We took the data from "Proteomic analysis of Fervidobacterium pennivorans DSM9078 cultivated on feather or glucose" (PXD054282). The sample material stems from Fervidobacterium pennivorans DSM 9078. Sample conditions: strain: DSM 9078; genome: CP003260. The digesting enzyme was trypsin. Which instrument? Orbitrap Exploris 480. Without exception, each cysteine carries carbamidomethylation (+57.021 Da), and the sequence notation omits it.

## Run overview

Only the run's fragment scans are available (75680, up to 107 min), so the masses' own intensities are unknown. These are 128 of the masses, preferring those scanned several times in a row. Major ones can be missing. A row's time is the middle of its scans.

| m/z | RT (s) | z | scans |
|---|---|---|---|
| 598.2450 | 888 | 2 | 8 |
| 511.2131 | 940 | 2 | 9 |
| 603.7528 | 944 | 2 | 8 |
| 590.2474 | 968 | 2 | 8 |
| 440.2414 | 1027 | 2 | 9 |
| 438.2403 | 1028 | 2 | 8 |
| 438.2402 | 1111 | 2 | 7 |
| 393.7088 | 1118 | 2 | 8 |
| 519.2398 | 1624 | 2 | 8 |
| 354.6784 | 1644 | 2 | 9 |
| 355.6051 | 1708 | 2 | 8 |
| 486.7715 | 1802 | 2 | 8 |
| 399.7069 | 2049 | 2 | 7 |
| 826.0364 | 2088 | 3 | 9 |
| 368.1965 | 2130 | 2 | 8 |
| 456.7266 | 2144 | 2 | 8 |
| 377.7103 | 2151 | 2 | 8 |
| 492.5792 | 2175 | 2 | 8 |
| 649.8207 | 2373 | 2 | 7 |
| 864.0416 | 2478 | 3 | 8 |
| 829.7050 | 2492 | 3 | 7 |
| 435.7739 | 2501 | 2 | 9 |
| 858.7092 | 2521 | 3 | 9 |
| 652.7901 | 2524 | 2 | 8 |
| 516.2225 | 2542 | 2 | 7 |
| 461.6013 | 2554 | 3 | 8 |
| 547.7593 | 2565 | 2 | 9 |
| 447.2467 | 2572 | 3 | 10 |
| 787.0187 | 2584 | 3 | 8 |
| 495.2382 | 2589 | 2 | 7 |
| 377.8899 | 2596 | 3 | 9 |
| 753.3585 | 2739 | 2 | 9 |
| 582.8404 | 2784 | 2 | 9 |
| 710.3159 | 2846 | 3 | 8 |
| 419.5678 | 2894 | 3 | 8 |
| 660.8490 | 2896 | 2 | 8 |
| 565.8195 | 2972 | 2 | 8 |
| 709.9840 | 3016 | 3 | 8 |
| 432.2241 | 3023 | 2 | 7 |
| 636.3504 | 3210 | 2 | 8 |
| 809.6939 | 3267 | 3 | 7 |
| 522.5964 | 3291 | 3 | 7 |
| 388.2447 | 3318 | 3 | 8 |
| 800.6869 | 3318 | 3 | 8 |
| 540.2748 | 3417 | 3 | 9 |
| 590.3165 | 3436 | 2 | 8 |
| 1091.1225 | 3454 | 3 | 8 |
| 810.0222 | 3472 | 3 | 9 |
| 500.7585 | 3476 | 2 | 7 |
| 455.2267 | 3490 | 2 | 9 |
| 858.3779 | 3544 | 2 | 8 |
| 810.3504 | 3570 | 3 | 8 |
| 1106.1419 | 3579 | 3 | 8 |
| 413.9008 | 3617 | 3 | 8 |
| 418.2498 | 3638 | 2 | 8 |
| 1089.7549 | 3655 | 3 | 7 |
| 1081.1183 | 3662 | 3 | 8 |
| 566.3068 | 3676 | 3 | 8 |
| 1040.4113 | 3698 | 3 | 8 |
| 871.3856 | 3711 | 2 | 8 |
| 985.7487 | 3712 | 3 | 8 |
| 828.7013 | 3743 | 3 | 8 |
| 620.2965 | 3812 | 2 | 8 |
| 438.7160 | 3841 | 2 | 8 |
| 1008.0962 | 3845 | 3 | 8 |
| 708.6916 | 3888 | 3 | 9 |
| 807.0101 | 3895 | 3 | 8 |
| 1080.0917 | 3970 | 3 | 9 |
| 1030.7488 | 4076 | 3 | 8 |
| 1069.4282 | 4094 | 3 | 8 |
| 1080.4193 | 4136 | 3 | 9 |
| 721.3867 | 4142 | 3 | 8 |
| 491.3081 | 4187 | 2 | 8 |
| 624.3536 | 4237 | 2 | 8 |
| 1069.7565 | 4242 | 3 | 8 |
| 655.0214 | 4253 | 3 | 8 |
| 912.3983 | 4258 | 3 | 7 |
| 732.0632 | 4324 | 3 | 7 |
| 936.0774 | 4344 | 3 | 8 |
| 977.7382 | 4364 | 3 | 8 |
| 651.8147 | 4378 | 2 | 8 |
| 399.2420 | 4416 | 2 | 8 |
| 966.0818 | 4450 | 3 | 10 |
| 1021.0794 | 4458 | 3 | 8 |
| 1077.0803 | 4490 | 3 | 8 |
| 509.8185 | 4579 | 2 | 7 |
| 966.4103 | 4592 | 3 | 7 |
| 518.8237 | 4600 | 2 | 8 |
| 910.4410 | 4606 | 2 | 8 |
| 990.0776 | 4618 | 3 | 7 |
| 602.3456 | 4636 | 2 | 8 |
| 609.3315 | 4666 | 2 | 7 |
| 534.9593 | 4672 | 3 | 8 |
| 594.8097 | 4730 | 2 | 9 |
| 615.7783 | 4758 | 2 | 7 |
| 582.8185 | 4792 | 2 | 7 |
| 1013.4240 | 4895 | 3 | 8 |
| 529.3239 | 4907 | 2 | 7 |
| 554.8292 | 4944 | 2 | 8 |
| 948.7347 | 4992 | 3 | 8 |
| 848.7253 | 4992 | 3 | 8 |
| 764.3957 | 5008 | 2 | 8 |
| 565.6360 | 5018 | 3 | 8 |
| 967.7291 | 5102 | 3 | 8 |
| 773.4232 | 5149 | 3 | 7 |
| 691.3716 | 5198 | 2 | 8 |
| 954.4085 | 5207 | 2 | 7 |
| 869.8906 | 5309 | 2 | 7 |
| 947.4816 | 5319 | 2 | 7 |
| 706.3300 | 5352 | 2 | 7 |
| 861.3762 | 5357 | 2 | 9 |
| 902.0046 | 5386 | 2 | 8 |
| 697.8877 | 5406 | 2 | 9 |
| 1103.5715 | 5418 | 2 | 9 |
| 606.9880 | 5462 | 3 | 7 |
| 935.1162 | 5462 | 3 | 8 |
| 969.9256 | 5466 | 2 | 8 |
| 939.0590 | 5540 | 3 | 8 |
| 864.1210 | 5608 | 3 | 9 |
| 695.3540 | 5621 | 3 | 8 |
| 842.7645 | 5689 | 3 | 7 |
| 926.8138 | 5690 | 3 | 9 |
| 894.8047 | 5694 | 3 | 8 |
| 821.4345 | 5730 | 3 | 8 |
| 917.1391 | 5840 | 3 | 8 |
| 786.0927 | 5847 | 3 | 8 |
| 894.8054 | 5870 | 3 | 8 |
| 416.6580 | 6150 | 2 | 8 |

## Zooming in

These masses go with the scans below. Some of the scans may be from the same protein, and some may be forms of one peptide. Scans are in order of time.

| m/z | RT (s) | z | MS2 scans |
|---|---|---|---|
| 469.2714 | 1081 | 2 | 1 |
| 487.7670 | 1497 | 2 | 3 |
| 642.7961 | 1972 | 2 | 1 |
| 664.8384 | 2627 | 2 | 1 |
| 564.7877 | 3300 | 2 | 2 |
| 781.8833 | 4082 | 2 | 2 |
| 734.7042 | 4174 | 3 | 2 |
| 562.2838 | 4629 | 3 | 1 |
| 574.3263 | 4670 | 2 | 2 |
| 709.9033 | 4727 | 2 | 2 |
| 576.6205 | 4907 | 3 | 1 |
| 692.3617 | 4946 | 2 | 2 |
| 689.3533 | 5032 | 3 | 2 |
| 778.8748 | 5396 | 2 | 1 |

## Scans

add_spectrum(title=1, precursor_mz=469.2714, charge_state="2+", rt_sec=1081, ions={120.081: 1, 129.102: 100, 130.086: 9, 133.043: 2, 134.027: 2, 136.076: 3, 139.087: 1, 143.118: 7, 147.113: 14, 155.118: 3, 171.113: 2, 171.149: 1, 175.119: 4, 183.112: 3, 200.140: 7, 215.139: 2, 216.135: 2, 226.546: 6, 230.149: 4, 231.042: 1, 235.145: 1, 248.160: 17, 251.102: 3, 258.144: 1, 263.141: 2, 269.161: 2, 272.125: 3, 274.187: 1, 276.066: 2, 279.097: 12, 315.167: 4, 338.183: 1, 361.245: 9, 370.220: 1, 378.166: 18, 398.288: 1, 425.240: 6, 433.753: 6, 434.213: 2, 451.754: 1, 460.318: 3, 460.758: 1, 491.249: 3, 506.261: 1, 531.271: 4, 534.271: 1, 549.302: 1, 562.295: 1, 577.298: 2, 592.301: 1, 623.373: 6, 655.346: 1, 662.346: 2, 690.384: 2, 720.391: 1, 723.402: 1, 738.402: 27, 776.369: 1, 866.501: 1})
Peak labels:
147.113 y1+
248.160 y2+
361.245 y3+
460.318 y4+
623.373 y5+
738.402 y6+
866.501 y7+
433.753 y7++
200.140 b2+
315.167 b3+
577.298 b5+
690.384 b6+
129.102 y1-H2O+
130.086 y1-NH3+
230.149 y2-H2O+
720.391 y6-H2O+
425.240 y7-NH3++
183.112 b2-NH3+
549.302 a5+
460.758 p-NH3++
378.166 DYV internal
491.249 DYVI internal
506.261 KDYV internal
136.076 imm Y
Possible peptides: {"AKDYVITK": "near certain, 99%"}
From: Beta-glucosidase-like glycosyl hydrolase (Ferpe_0440, H9UAN7)

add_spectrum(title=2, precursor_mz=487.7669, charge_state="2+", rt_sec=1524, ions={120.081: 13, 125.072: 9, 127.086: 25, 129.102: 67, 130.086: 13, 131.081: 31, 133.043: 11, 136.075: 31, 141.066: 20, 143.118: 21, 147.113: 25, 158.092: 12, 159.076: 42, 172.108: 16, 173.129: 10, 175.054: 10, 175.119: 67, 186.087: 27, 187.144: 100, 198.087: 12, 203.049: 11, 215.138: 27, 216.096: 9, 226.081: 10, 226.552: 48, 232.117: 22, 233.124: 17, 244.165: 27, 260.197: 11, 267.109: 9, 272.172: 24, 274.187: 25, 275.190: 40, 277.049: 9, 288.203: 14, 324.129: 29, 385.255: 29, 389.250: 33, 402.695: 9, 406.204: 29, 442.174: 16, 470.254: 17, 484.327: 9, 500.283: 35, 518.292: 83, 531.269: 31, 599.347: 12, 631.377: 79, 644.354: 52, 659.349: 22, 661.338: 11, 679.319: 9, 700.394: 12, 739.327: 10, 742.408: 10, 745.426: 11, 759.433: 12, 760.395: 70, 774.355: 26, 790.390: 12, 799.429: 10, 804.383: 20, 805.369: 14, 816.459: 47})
Peak labels:
175.119 y1+
288.203 y2+
389.250 y3+
518.292 y4+
631.377 y5+
759.433 y6+
816.459 y7+
159.076 b2+
216.096 b3+
158.092 y1-NH3+
500.283 y4-H2O+
742.408 y6-NH3+
799.429 y7-NH3+
141.066 b2-H2O+
198.087 b3-H2O+
131.081 a2+
Possible peptides: {"GTGQIETIR": "near certain, 99%"}
From: Beta-glucosidase-like glycosyl hydrolase (Ferpe_0440, H9UAN7)

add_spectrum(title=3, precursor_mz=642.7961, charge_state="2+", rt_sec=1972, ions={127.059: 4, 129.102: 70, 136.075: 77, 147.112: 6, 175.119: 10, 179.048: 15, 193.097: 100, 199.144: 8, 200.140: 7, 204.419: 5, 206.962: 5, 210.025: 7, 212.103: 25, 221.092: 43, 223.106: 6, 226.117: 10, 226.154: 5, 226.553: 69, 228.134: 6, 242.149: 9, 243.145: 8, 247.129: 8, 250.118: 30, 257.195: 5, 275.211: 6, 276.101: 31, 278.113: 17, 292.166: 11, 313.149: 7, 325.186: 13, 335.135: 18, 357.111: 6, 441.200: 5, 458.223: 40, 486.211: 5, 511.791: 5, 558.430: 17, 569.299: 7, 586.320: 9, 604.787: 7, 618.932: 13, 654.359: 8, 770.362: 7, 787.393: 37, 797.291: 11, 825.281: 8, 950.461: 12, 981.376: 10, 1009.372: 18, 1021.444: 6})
Peak labels:
247.129 y2+
458.223 y4+
586.320 y5+
787.393 y7+
950.461 y8+
221.092 b2+
335.135 b3+
441.200 y4-NH3+
569.299 y5-NH3+
770.362 y7-NH3+
1021.444 b9-NH3+
193.097 a2+
200.140 NL-CO internal
212.103 PN internal
226.154 KP internal
228.134 NL internal
243.145 NK internal
250.118 YN-CO internal
278.113 YN internal
325.186 PNL internal
136.075 imm Y
Possible peptides: {"GYNYSNKPNLD": "near certain, 99%"}
From: Beta-glucosidase-like glycosyl hydrolase (Ferpe_0440, H9UAN7)

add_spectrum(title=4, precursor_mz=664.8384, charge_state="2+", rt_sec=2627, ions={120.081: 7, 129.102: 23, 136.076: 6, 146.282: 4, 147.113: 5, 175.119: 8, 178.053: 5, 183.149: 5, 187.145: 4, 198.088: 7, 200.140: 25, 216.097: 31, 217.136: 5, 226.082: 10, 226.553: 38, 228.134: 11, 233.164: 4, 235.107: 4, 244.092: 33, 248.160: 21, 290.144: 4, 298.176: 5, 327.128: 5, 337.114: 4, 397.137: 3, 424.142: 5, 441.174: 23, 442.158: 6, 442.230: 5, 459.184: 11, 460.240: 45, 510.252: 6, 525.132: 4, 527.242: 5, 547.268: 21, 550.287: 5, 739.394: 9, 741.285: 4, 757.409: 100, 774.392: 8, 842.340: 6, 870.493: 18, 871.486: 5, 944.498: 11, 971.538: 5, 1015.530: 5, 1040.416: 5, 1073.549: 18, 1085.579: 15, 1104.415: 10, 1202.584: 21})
Peak labels:
147.113 y1+
248.160 y2+
460.240 y4+
547.268 y5+
757.409 y7+
870.493 y8+
971.538 y9+
1085.579 y10+
244.092 b2+
459.184 b4+
129.102 y1-H2O+
442.230 y4-H2O+
739.394 y7-H2O+
226.082 b2-H2O+
441.174 b4-H2O+
442.158 b4-NH3+
216.097 a2+
298.176 PLS internal
510.252 PLSPD internal
Possible peptides: {"NENTLPLSPDTK": "near certain, 99%"}
From: Beta-glucosidase-like glycosyl hydrolase (Ferpe_0440, H9UAN7)

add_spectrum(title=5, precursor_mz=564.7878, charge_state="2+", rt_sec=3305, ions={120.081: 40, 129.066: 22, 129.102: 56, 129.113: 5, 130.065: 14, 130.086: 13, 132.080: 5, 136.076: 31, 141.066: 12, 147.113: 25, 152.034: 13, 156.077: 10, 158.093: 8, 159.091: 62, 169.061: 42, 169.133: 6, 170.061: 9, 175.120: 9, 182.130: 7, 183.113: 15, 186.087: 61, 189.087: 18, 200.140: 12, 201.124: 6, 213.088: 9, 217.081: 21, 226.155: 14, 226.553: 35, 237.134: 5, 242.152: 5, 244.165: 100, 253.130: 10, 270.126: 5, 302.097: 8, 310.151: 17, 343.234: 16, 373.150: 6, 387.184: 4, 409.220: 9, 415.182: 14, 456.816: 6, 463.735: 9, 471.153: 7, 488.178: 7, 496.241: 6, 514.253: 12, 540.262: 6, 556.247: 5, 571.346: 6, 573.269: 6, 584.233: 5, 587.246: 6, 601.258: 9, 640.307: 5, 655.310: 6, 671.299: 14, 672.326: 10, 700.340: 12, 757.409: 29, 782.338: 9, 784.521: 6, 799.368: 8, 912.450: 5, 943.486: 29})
Peak labels:
147.113 y1+
244.165 y2+
343.234 y3+
571.346 y5+
757.409 y7+
943.486 y8+
186.087 b2+
129.102 y1-H2O+
130.086 y1-NH3+
226.155 y2-H2O+
463.735 y8-NH3++
169.061 b2-NH3+
158.093 a2+
302.097 GED internal
373.150 WGE internal
415.182 GEDI internal
488.178 WGED internal
159.091 imm W
Possible peptides: {"GQWGEDIVPK": "near certain, 99%"}
From: Beta-glucosidase-like glycosyl hydrolase (Ferpe_0440, H9UAN7)

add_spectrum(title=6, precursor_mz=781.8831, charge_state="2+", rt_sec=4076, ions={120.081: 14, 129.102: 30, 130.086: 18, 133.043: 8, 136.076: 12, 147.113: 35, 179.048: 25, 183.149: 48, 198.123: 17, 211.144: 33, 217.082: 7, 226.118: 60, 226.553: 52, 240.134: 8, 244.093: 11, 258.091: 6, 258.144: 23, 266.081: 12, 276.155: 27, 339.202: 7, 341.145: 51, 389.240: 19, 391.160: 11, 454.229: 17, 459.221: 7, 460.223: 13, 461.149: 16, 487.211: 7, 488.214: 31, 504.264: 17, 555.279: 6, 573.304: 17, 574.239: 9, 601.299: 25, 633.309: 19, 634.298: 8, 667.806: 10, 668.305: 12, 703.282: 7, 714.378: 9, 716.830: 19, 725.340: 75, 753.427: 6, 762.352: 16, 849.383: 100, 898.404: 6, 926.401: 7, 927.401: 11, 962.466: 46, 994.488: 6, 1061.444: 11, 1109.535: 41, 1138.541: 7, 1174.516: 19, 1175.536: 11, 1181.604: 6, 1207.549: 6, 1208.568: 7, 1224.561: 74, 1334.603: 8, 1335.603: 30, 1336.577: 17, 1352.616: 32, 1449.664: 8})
Peak labels:
147.113 y1+
276.155 y2+
389.240 y3+
504.264 y4+
633.309 y5+
762.352 y6+
849.383 y7+
962.466 y8+
1109.535 y9+
1224.561 y10+
1352.616 y11+
1449.664 y12+
725.340 y12++
211.144 b2+
339.202 b3+
454.229 b4+
601.299 b5+
714.378 b6+
1174.516 b10+
129.102 y1-H2O+
130.086 y1-NH3+
258.144 y2-H2O+
1334.603 y11-H2O+
1335.603 y11-NH3+
667.806 y11-H2O++
668.305 y11-NH3++
716.830 y12-NH3++
183.149 a2+
573.304 a5+
198.123 PQ-CO internal
217.082 SE internal
226.118 PQ internal
244.093 QD internal
341.145 PQD internal
391.160 QDF internal
461.149 SEED internal
488.214 PQDF internal
120.081 imm F
Possible peptides: {"LPQDFISEEDIEK": "near certain, 99%"}
From: Beta-glucosidase-like glycosyl hydrolase (Ferpe_0440, H9UAN7)

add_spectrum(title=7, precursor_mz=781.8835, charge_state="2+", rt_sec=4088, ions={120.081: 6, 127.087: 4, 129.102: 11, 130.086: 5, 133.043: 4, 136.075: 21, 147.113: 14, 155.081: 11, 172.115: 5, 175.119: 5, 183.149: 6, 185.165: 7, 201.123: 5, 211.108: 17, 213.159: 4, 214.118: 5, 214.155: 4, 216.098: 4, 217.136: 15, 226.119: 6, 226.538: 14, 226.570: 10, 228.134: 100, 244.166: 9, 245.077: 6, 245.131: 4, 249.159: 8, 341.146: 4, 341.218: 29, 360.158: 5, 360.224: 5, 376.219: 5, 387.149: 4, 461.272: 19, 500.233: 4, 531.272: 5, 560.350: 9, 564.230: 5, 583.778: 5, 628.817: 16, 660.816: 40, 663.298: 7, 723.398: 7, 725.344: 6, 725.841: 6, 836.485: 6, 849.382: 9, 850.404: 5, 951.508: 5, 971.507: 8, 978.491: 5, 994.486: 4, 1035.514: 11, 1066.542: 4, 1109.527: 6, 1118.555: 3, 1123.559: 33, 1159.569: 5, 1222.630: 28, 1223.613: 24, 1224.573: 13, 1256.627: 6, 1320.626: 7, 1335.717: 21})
The same precursor as scan 6 and at about the same time. The peaks in common include scan 6's y1+, y7+, y9+, y10+ and y12++.
Peak labels:
147.113 y1+
849.382 y7+
1109.527 y9+
1224.573 y10+
725.344 y12++
129.102 y1-H2O+
130.086 y1-NH3+
183.149 a2+
120.081 imm F
725.841 y12++ M+1
Possible peptides: {"LPQDFISEEDIEK": "very likely, 90%"}
From: Beta-glucosidase-like glycosyl hydrolase (Ferpe_0440, H9UAN7)
Another precursor seems to contribute: VQIVGDDLYVTNVK/2 at m/z 781.92, with b2+ 228.134, b3+ 341.218, y3+ 360.224, y4+ 461.272, y6+ 723.398, y7+ 836.485, y8+ 951.508, y9+ 1066.542, y10+ 1123.559, y11+ 1222.630, y12+ 1335.717

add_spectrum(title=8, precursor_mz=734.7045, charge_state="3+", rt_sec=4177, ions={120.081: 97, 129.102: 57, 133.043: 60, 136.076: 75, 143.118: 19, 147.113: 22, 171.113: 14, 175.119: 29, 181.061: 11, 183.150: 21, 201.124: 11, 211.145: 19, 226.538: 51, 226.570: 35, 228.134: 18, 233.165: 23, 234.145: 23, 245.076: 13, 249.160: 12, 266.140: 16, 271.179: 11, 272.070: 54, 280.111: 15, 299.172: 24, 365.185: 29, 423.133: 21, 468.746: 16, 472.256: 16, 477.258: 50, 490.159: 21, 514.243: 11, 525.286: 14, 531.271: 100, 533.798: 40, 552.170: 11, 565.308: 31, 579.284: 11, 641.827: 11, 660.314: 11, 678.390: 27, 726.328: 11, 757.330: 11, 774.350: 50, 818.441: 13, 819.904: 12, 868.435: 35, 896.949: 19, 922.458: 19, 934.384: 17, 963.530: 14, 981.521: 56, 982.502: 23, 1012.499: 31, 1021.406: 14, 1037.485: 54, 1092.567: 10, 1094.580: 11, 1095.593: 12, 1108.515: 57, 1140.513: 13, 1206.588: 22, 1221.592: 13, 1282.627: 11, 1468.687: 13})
Peak labels:
147.113 y1+
234.145 y2+
365.185 y3+
565.308 y5+
678.390 y6+
922.458 y8+
1037.485 y9+
1108.515 y10+
1221.592 y11+
818.441 b7+
981.521 b8+
1094.580 b9+
129.102 y1-H2O+
120.081 imm F
136.076 imm Y
Possible peptides: {"KLEKGDFYLADDEISIMSK": "near certain, 99%"}
From: Beta-glucosidase-like glycosyl hydrolase (Ferpe_0440, H9UAN7)

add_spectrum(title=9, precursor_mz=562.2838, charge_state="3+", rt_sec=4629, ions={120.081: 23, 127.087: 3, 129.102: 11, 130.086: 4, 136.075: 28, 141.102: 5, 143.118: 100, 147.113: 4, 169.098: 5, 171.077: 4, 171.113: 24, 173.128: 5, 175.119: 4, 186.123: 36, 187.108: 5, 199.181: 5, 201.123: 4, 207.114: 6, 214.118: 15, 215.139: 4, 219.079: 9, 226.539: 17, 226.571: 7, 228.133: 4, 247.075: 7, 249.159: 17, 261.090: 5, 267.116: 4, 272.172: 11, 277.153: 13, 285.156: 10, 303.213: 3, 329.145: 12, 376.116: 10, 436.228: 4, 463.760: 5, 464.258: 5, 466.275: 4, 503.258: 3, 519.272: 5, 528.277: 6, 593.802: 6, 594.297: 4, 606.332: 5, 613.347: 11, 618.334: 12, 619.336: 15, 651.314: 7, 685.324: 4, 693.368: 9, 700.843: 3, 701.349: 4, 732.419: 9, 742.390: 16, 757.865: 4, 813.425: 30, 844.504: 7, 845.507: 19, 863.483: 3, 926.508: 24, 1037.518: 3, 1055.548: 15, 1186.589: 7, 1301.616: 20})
Peak labels:
147.113 y1+
303.213 y2+
466.275 y3+
613.347 y4+
742.390 y5+
813.425 y6+
926.508 y7+
463.760 y7++
1055.548 y8+
528.277 y8++
1186.589 y9+
593.802 y9++
1301.616 y10+
651.314 y10++
700.843 y11++
757.865 y12++
171.113 b2+
285.156 b3+
129.102 y1-H2O+
130.086 y1-NH3+
519.272 y8-H2O++
143.118 a2+
186.123 NV-CO internal
214.118 NV internal
219.079 DM-CO internal
228.133 LN internal
247.075 DM internal
261.090 ME internal
329.145 NVD internal
376.116 DME internal
120.081 imm F
136.075 imm Y
464.258 y7++ M+1
701.349 y11++ M+1
Possible peptides: {"GLNVDMELAEFYRK": "near certain, 99%"}
From: Beta-glucosidase-like glycosyl hydrolase (Ferpe_0440, H9UAN7)

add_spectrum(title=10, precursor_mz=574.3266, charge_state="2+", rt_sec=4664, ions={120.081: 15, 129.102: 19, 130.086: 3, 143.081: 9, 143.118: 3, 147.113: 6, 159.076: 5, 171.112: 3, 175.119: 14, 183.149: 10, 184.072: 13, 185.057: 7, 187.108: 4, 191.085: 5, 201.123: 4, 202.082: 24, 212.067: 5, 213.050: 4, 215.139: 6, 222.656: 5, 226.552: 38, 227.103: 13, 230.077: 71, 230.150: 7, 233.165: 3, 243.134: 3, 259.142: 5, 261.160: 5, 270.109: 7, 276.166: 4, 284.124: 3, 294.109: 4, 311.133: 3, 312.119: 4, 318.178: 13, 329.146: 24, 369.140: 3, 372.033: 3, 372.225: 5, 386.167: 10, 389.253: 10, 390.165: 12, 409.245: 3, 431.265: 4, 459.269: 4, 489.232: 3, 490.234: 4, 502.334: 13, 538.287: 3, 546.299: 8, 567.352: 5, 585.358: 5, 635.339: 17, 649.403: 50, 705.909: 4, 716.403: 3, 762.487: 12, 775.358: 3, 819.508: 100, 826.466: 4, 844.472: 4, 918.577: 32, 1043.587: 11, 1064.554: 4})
Peak labels:
175.119 y1+
276.166 y2+
389.253 y3+
502.334 y4+
649.403 y5+
762.487 y6+
819.508 y7+
918.577 y8+
230.077 b2+
329.146 b3+
386.167 b4+
259.142 y2-NH3+
372.225 y3-NH3+
212.067 b2-H2O+
213.050 b2-NH3+
311.133 b3-H2O+
312.119 b3-NH3+
369.140 b4-NH3+
202.082 a2+
143.118 GI-CO internal
171.112 GI internal
215.139 IT internal
233.165 IF-CO internal
261.160 IF internal
431.265 GIFI internal
120.081 imm F
Possible peptides: {"NDVGIFIITR": "near certain, 99%"}
From: Beta-glucosidase-like glycosyl hydrolase (Ferpe_0440, H9UAN7)

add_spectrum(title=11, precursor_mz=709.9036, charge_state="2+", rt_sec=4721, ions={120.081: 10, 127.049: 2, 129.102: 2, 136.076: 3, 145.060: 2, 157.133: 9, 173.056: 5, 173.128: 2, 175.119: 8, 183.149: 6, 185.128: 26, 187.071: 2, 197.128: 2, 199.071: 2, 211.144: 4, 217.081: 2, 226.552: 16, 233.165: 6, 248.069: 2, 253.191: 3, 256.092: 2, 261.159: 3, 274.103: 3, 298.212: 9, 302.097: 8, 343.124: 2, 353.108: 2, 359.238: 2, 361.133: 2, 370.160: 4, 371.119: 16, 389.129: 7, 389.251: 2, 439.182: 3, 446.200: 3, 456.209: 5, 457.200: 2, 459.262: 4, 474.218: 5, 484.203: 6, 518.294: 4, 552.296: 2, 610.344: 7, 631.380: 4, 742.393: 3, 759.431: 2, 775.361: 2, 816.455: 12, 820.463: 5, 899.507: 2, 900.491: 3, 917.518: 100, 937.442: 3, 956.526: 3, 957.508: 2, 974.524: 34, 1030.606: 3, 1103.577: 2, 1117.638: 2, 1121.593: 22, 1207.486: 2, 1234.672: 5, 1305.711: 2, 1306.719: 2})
Against scan 2, this peptide measures about 444.27 Da heavier. The peaks in common include that scan's y1+, y3+, y4+, y5+, y6+ and y7+.
Peak labels:
175.119 y1+
389.251 y3+
518.294 y4+
631.380 y5+
759.431 y6+
816.455 y7+
459.262 y8++
974.524 y9+
1121.593 y10+
1234.672 y11+
1305.711 y12+
185.128 b2+
298.212 b3+
956.526 y9-H2O+
957.508 y9-NH3+
1103.577 y10-H2O+
552.296 y10-H2O++
157.133 a2+
233.165 LF-CO internal
261.159 LF internal
120.081 imm F
1306.719 y12+ M+1
Possible peptides: {"IALFGTGQIETIR": "near certain, 99%"}
From: Beta-glucosidase-like glycosyl hydrolase (Ferpe_0440, H9UAN7)

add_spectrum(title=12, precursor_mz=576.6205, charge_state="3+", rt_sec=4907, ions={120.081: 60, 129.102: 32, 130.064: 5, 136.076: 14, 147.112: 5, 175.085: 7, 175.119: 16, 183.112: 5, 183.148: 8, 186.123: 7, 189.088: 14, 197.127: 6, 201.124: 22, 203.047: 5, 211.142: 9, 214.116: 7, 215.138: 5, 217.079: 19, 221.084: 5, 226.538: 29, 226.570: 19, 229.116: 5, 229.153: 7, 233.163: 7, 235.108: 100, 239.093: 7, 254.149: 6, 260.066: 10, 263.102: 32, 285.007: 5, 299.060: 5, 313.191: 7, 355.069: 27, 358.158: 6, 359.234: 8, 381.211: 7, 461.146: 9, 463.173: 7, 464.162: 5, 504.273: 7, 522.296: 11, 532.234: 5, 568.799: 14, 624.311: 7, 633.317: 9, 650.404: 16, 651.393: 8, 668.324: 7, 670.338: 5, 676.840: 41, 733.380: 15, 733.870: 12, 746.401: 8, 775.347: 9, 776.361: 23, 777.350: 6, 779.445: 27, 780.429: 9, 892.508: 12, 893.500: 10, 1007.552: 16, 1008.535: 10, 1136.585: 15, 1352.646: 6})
Peak labels:
175.119 y1+
359.234 y3+
522.296 y4+
650.404 y5+
779.445 y6+
892.508 y7+
1007.552 y8+
504.273 y8++
1136.585 y9+
568.799 y9++
633.317 y10++
1352.646 y11+
676.840 y11++
733.380 y12++
263.102 b2+
624.311 y10-H2O++
668.324 y11-NH3++
235.108 a2+
183.112 IS-H2O internal
189.088 SE-CO internal
201.124 IS internal
217.079 SE internal
229.116 DI internal
358.158 EDI internal
461.146 SEED internal
120.081 imm F
136.076 imm Y
Possible peptides: {"DFISEEDIEKYALR": "near certain, 99%"}
From: Beta-glucosidase-like glycosyl hydrolase (Ferpe_0440, H9UAN7)

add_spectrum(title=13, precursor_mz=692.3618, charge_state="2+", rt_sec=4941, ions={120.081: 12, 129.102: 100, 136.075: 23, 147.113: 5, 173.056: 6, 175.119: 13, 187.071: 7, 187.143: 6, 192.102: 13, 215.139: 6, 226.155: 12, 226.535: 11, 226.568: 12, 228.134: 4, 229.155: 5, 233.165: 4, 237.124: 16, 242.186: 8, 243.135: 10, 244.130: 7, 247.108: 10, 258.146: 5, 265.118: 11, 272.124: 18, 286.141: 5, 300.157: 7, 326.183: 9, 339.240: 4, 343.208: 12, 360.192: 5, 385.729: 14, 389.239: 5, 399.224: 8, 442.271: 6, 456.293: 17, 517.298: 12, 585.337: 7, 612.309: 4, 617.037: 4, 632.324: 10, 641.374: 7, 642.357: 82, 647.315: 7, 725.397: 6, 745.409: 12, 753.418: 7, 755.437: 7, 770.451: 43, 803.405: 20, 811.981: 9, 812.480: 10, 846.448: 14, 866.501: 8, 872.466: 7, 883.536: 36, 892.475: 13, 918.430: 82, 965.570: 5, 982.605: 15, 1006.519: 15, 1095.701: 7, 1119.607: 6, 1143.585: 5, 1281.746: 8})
Peak labels:
147.113 y1+
389.239 y3+
517.298 y5+
632.324 y6+
745.409 y7+
892.475 y8+
1006.519 y9+
1119.607 y10+
265.118 b2+
129.102 y1-H2O+
258.146 y2-H2O+
247.108 b2-H2O+
360.192 b3-H2O+
237.124 a2+
120.081 imm F
136.075 imm Y
Possible peptides: {"YTINFLDGAIEK": "near certain, 99%"}
From: Beta-glucosidase-like glycosyl hydrolase (Ferpe_0440, H9UAN7)

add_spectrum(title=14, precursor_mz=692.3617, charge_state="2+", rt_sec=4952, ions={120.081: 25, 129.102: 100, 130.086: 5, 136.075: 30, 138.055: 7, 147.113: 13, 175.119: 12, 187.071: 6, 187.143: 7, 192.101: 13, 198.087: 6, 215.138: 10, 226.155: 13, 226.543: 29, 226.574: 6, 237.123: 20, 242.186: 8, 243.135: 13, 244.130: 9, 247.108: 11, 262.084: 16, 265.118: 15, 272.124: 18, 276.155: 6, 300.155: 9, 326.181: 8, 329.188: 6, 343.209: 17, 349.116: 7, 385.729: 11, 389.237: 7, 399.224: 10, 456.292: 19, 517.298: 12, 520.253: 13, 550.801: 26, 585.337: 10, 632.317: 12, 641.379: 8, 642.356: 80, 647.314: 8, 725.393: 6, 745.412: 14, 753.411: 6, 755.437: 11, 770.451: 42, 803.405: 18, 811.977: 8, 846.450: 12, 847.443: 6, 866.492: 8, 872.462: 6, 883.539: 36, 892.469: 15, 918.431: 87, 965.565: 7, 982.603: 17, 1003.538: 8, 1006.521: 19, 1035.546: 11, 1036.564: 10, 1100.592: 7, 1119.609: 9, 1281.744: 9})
Same precursor as scan 13 and at about the same time. Recurring here: scan 13's y1+, y3+, y5+, y6+, y7+, y8+, y9+ and y10+.
Peak labels:
147.113 y1+
276.155 y2+
389.237 y3+
517.298 y5+
632.317 y6+
745.412 y7+
892.469 y8+
1006.521 y9+
1119.609 y10+
265.118 b2+
129.102 y1-H2O+
130.086 y1-NH3+
247.108 b2-H2O+
237.123 a2+
120.081 imm F
136.075 imm Y
Possible peptides: {"YTINFLDGAIEK": "near certain, 99%"}
From: Beta-glucosidase-like glycosyl hydrolase (Ferpe_0440, H9UAN7)

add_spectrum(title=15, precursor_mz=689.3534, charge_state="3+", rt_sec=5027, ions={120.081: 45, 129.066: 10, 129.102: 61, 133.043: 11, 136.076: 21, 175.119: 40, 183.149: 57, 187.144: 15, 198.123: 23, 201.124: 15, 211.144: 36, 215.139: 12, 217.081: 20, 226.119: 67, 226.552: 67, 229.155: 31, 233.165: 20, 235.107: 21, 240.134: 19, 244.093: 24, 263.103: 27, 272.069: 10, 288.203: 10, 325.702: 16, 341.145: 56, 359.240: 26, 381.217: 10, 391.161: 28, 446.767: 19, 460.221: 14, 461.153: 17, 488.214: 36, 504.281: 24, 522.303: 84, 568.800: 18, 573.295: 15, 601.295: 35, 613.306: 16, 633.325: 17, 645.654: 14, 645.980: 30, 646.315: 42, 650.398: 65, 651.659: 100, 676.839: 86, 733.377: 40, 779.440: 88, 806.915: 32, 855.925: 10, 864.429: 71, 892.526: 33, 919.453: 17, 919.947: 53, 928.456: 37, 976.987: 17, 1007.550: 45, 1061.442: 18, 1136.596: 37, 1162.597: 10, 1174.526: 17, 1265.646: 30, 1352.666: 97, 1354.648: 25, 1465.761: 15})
Compared with scan 12, this peptide measures about 338.20 Da heavier. The peaks in common include that scan's y8+, y8++, y9+, y9++, y10++, y11+, y11++ and y12++. Moved by the same mass: scan 12's b2+ to 601.295 (b5+ here).
Peak labels:
175.119 y1+
288.203 y2+
359.240 y3+
522.303 y4+
650.398 y5+
325.702 y5++
779.440 y6+
892.526 y7+
446.767 y7++
1007.550 y8+
504.281 y8++
1136.596 y9+
568.800 y9++
1265.646 y10+
633.325 y10++
1352.666 y11+
676.839 y11++
1465.761 y12+
733.377 y12++
806.915 y13++
864.429 y14++
928.456 y15++
976.987 y16++
651.659 y16+++
211.144 b2+
601.295 b5+
1174.526 b10+
381.217 y6-H2O++
919.453 y15-H2O++
919.947 y15-NH3++
183.149 a2+
198.123 PQ-CO internal
201.124 IS internal
217.081 SE internal
226.119 PQ internal
235.107 YA internal
244.093 QD internal
263.103 DF internal
341.145 PQD internal
391.161 QDF internal
461.153 SEED internal
488.214 PQDF internal
120.081 imm F
136.076 imm Y
Possible peptides: {"LPQDFISEEDIEKYALR": "near certain, 99%"}
From: Beta-glucosidase-like glycosyl hydrolase (Ferpe_0440, H9UAN7)

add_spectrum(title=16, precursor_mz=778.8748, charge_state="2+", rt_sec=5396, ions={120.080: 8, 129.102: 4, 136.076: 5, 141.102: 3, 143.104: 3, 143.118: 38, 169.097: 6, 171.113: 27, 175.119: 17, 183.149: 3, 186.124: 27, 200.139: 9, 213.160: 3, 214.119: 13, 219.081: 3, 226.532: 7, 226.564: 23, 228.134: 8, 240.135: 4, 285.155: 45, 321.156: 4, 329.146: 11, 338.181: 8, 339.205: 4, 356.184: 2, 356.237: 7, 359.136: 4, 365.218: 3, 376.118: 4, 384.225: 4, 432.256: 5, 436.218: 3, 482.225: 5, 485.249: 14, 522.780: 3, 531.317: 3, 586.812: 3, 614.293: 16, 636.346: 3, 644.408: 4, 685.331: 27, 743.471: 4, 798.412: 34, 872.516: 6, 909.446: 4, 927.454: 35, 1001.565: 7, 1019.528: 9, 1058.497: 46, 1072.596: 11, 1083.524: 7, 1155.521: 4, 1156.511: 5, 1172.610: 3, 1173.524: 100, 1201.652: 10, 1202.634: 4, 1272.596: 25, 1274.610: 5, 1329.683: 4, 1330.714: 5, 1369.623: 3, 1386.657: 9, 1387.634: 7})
Compared with scan 9, the neutral mass is about 128.09 Da lighter. Recurring here: scan 9's b2+ and b3+. Shifted by that mass: that scan's y2+ to 175.119 (y1+ here), y3+ to 338.181 (y2+ here), y4+ to 485.249 (y3+ here), y5+ to 614.293 (y4+ here), y6+ to 685.331 (y5+ here).
Peak labels:
175.119 y1+
338.181 y2+
485.249 y3+
614.293 y4+
685.331 y5+
798.412 y6+
927.454 y7+
1058.497 y8+
1173.524 y9+
1272.596 y10+
171.113 b2+
285.155 b3+
384.225 b4+
321.156 y2-NH3+
909.446 y7-H2O+
1155.521 y9-H2O+
1156.511 y9-NH3+
1369.623 y11-NH3+
482.225 b5-NH3+
143.118 a2+
186.124 NV-CO internal
200.139 LN-CO internal
214.119 NV internal
228.134 LN internal
329.146 NVD internal
376.118 DME internal
120.080 imm F
136.076 imm Y
Possible peptides: {"GLNVDMELAEFYR": "near certain, 99%"}
From: Beta-glucosidase-like glycosyl hydrolase (Ferpe_0440, H9UAN7)

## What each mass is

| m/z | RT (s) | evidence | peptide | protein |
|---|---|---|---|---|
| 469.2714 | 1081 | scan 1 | AKDYVITK | Beta-glucosidase-like glycosyl hydrolase (H9UAN7) |
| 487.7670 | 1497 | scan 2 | GTGQIETIR | Beta-glucosidase-like glycosyl hydrolase (H9UAN7) |
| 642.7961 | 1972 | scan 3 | GYNYSNKPNLD | Beta-glucosidase-like glycosyl hydrolase (H9UAN7) |
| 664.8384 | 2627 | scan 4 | NENTLPLSPDTK | Beta-glucosidase-like glycosyl hydrolase (H9UAN7) |
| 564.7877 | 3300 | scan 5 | GQWGEDIVPK | Beta-glucosidase-like glycosyl hydrolase (H9UAN7) |
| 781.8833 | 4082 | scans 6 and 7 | LPQDFISEEDIEK | Beta-glucosidase-like glycosyl hydrolase (H9UAN7) |
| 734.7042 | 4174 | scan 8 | KLEKGDFYLADDEISIMSK | Beta-glucosidase-like glycosyl hydrolase (H9UAN7) |
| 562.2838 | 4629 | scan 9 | GLNVDMELAEFYRK | Beta-glucosidase-like glycosyl hydrolase (H9UAN7) |
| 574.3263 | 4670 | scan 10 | NDVGIFIITR | Beta-glucosidase-like glycosyl hydrolase (H9UAN7) |
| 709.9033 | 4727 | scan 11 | IALFGTGQIETIR | Beta-glucosidase-like glycosyl hydrolase (H9UAN7) |
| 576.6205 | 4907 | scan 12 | DFISEEDIEKYALR | Beta-glucosidase-like glycosyl hydrolase (H9UAN7) |
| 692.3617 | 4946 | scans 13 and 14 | YTINFLDGAIEK | Beta-glucosidase-like glycosyl hydrolase (H9UAN7) |
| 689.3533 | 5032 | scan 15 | LPQDFISEEDIEKYALR | Beta-glucosidase-like glycosyl hydrolase (H9UAN7) |
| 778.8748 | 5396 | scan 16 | GLNVDMELAEFYR | Beta-glucosidase-like glycosyl hydrolase (H9UAN7) |

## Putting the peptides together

- Scans 1, 2, 3, 4, 5, 6, 7, 8, 9, 10, 11, 12, 13, 14, 15 and 16: 14 peptides of Beta-glucosidase-like glycosyl hydrolase (Ferpe_0440, H9UAN7). These scans cover residues 313-323, 342-366, 378-403, 410-454 and 463-481 of its 714 residues.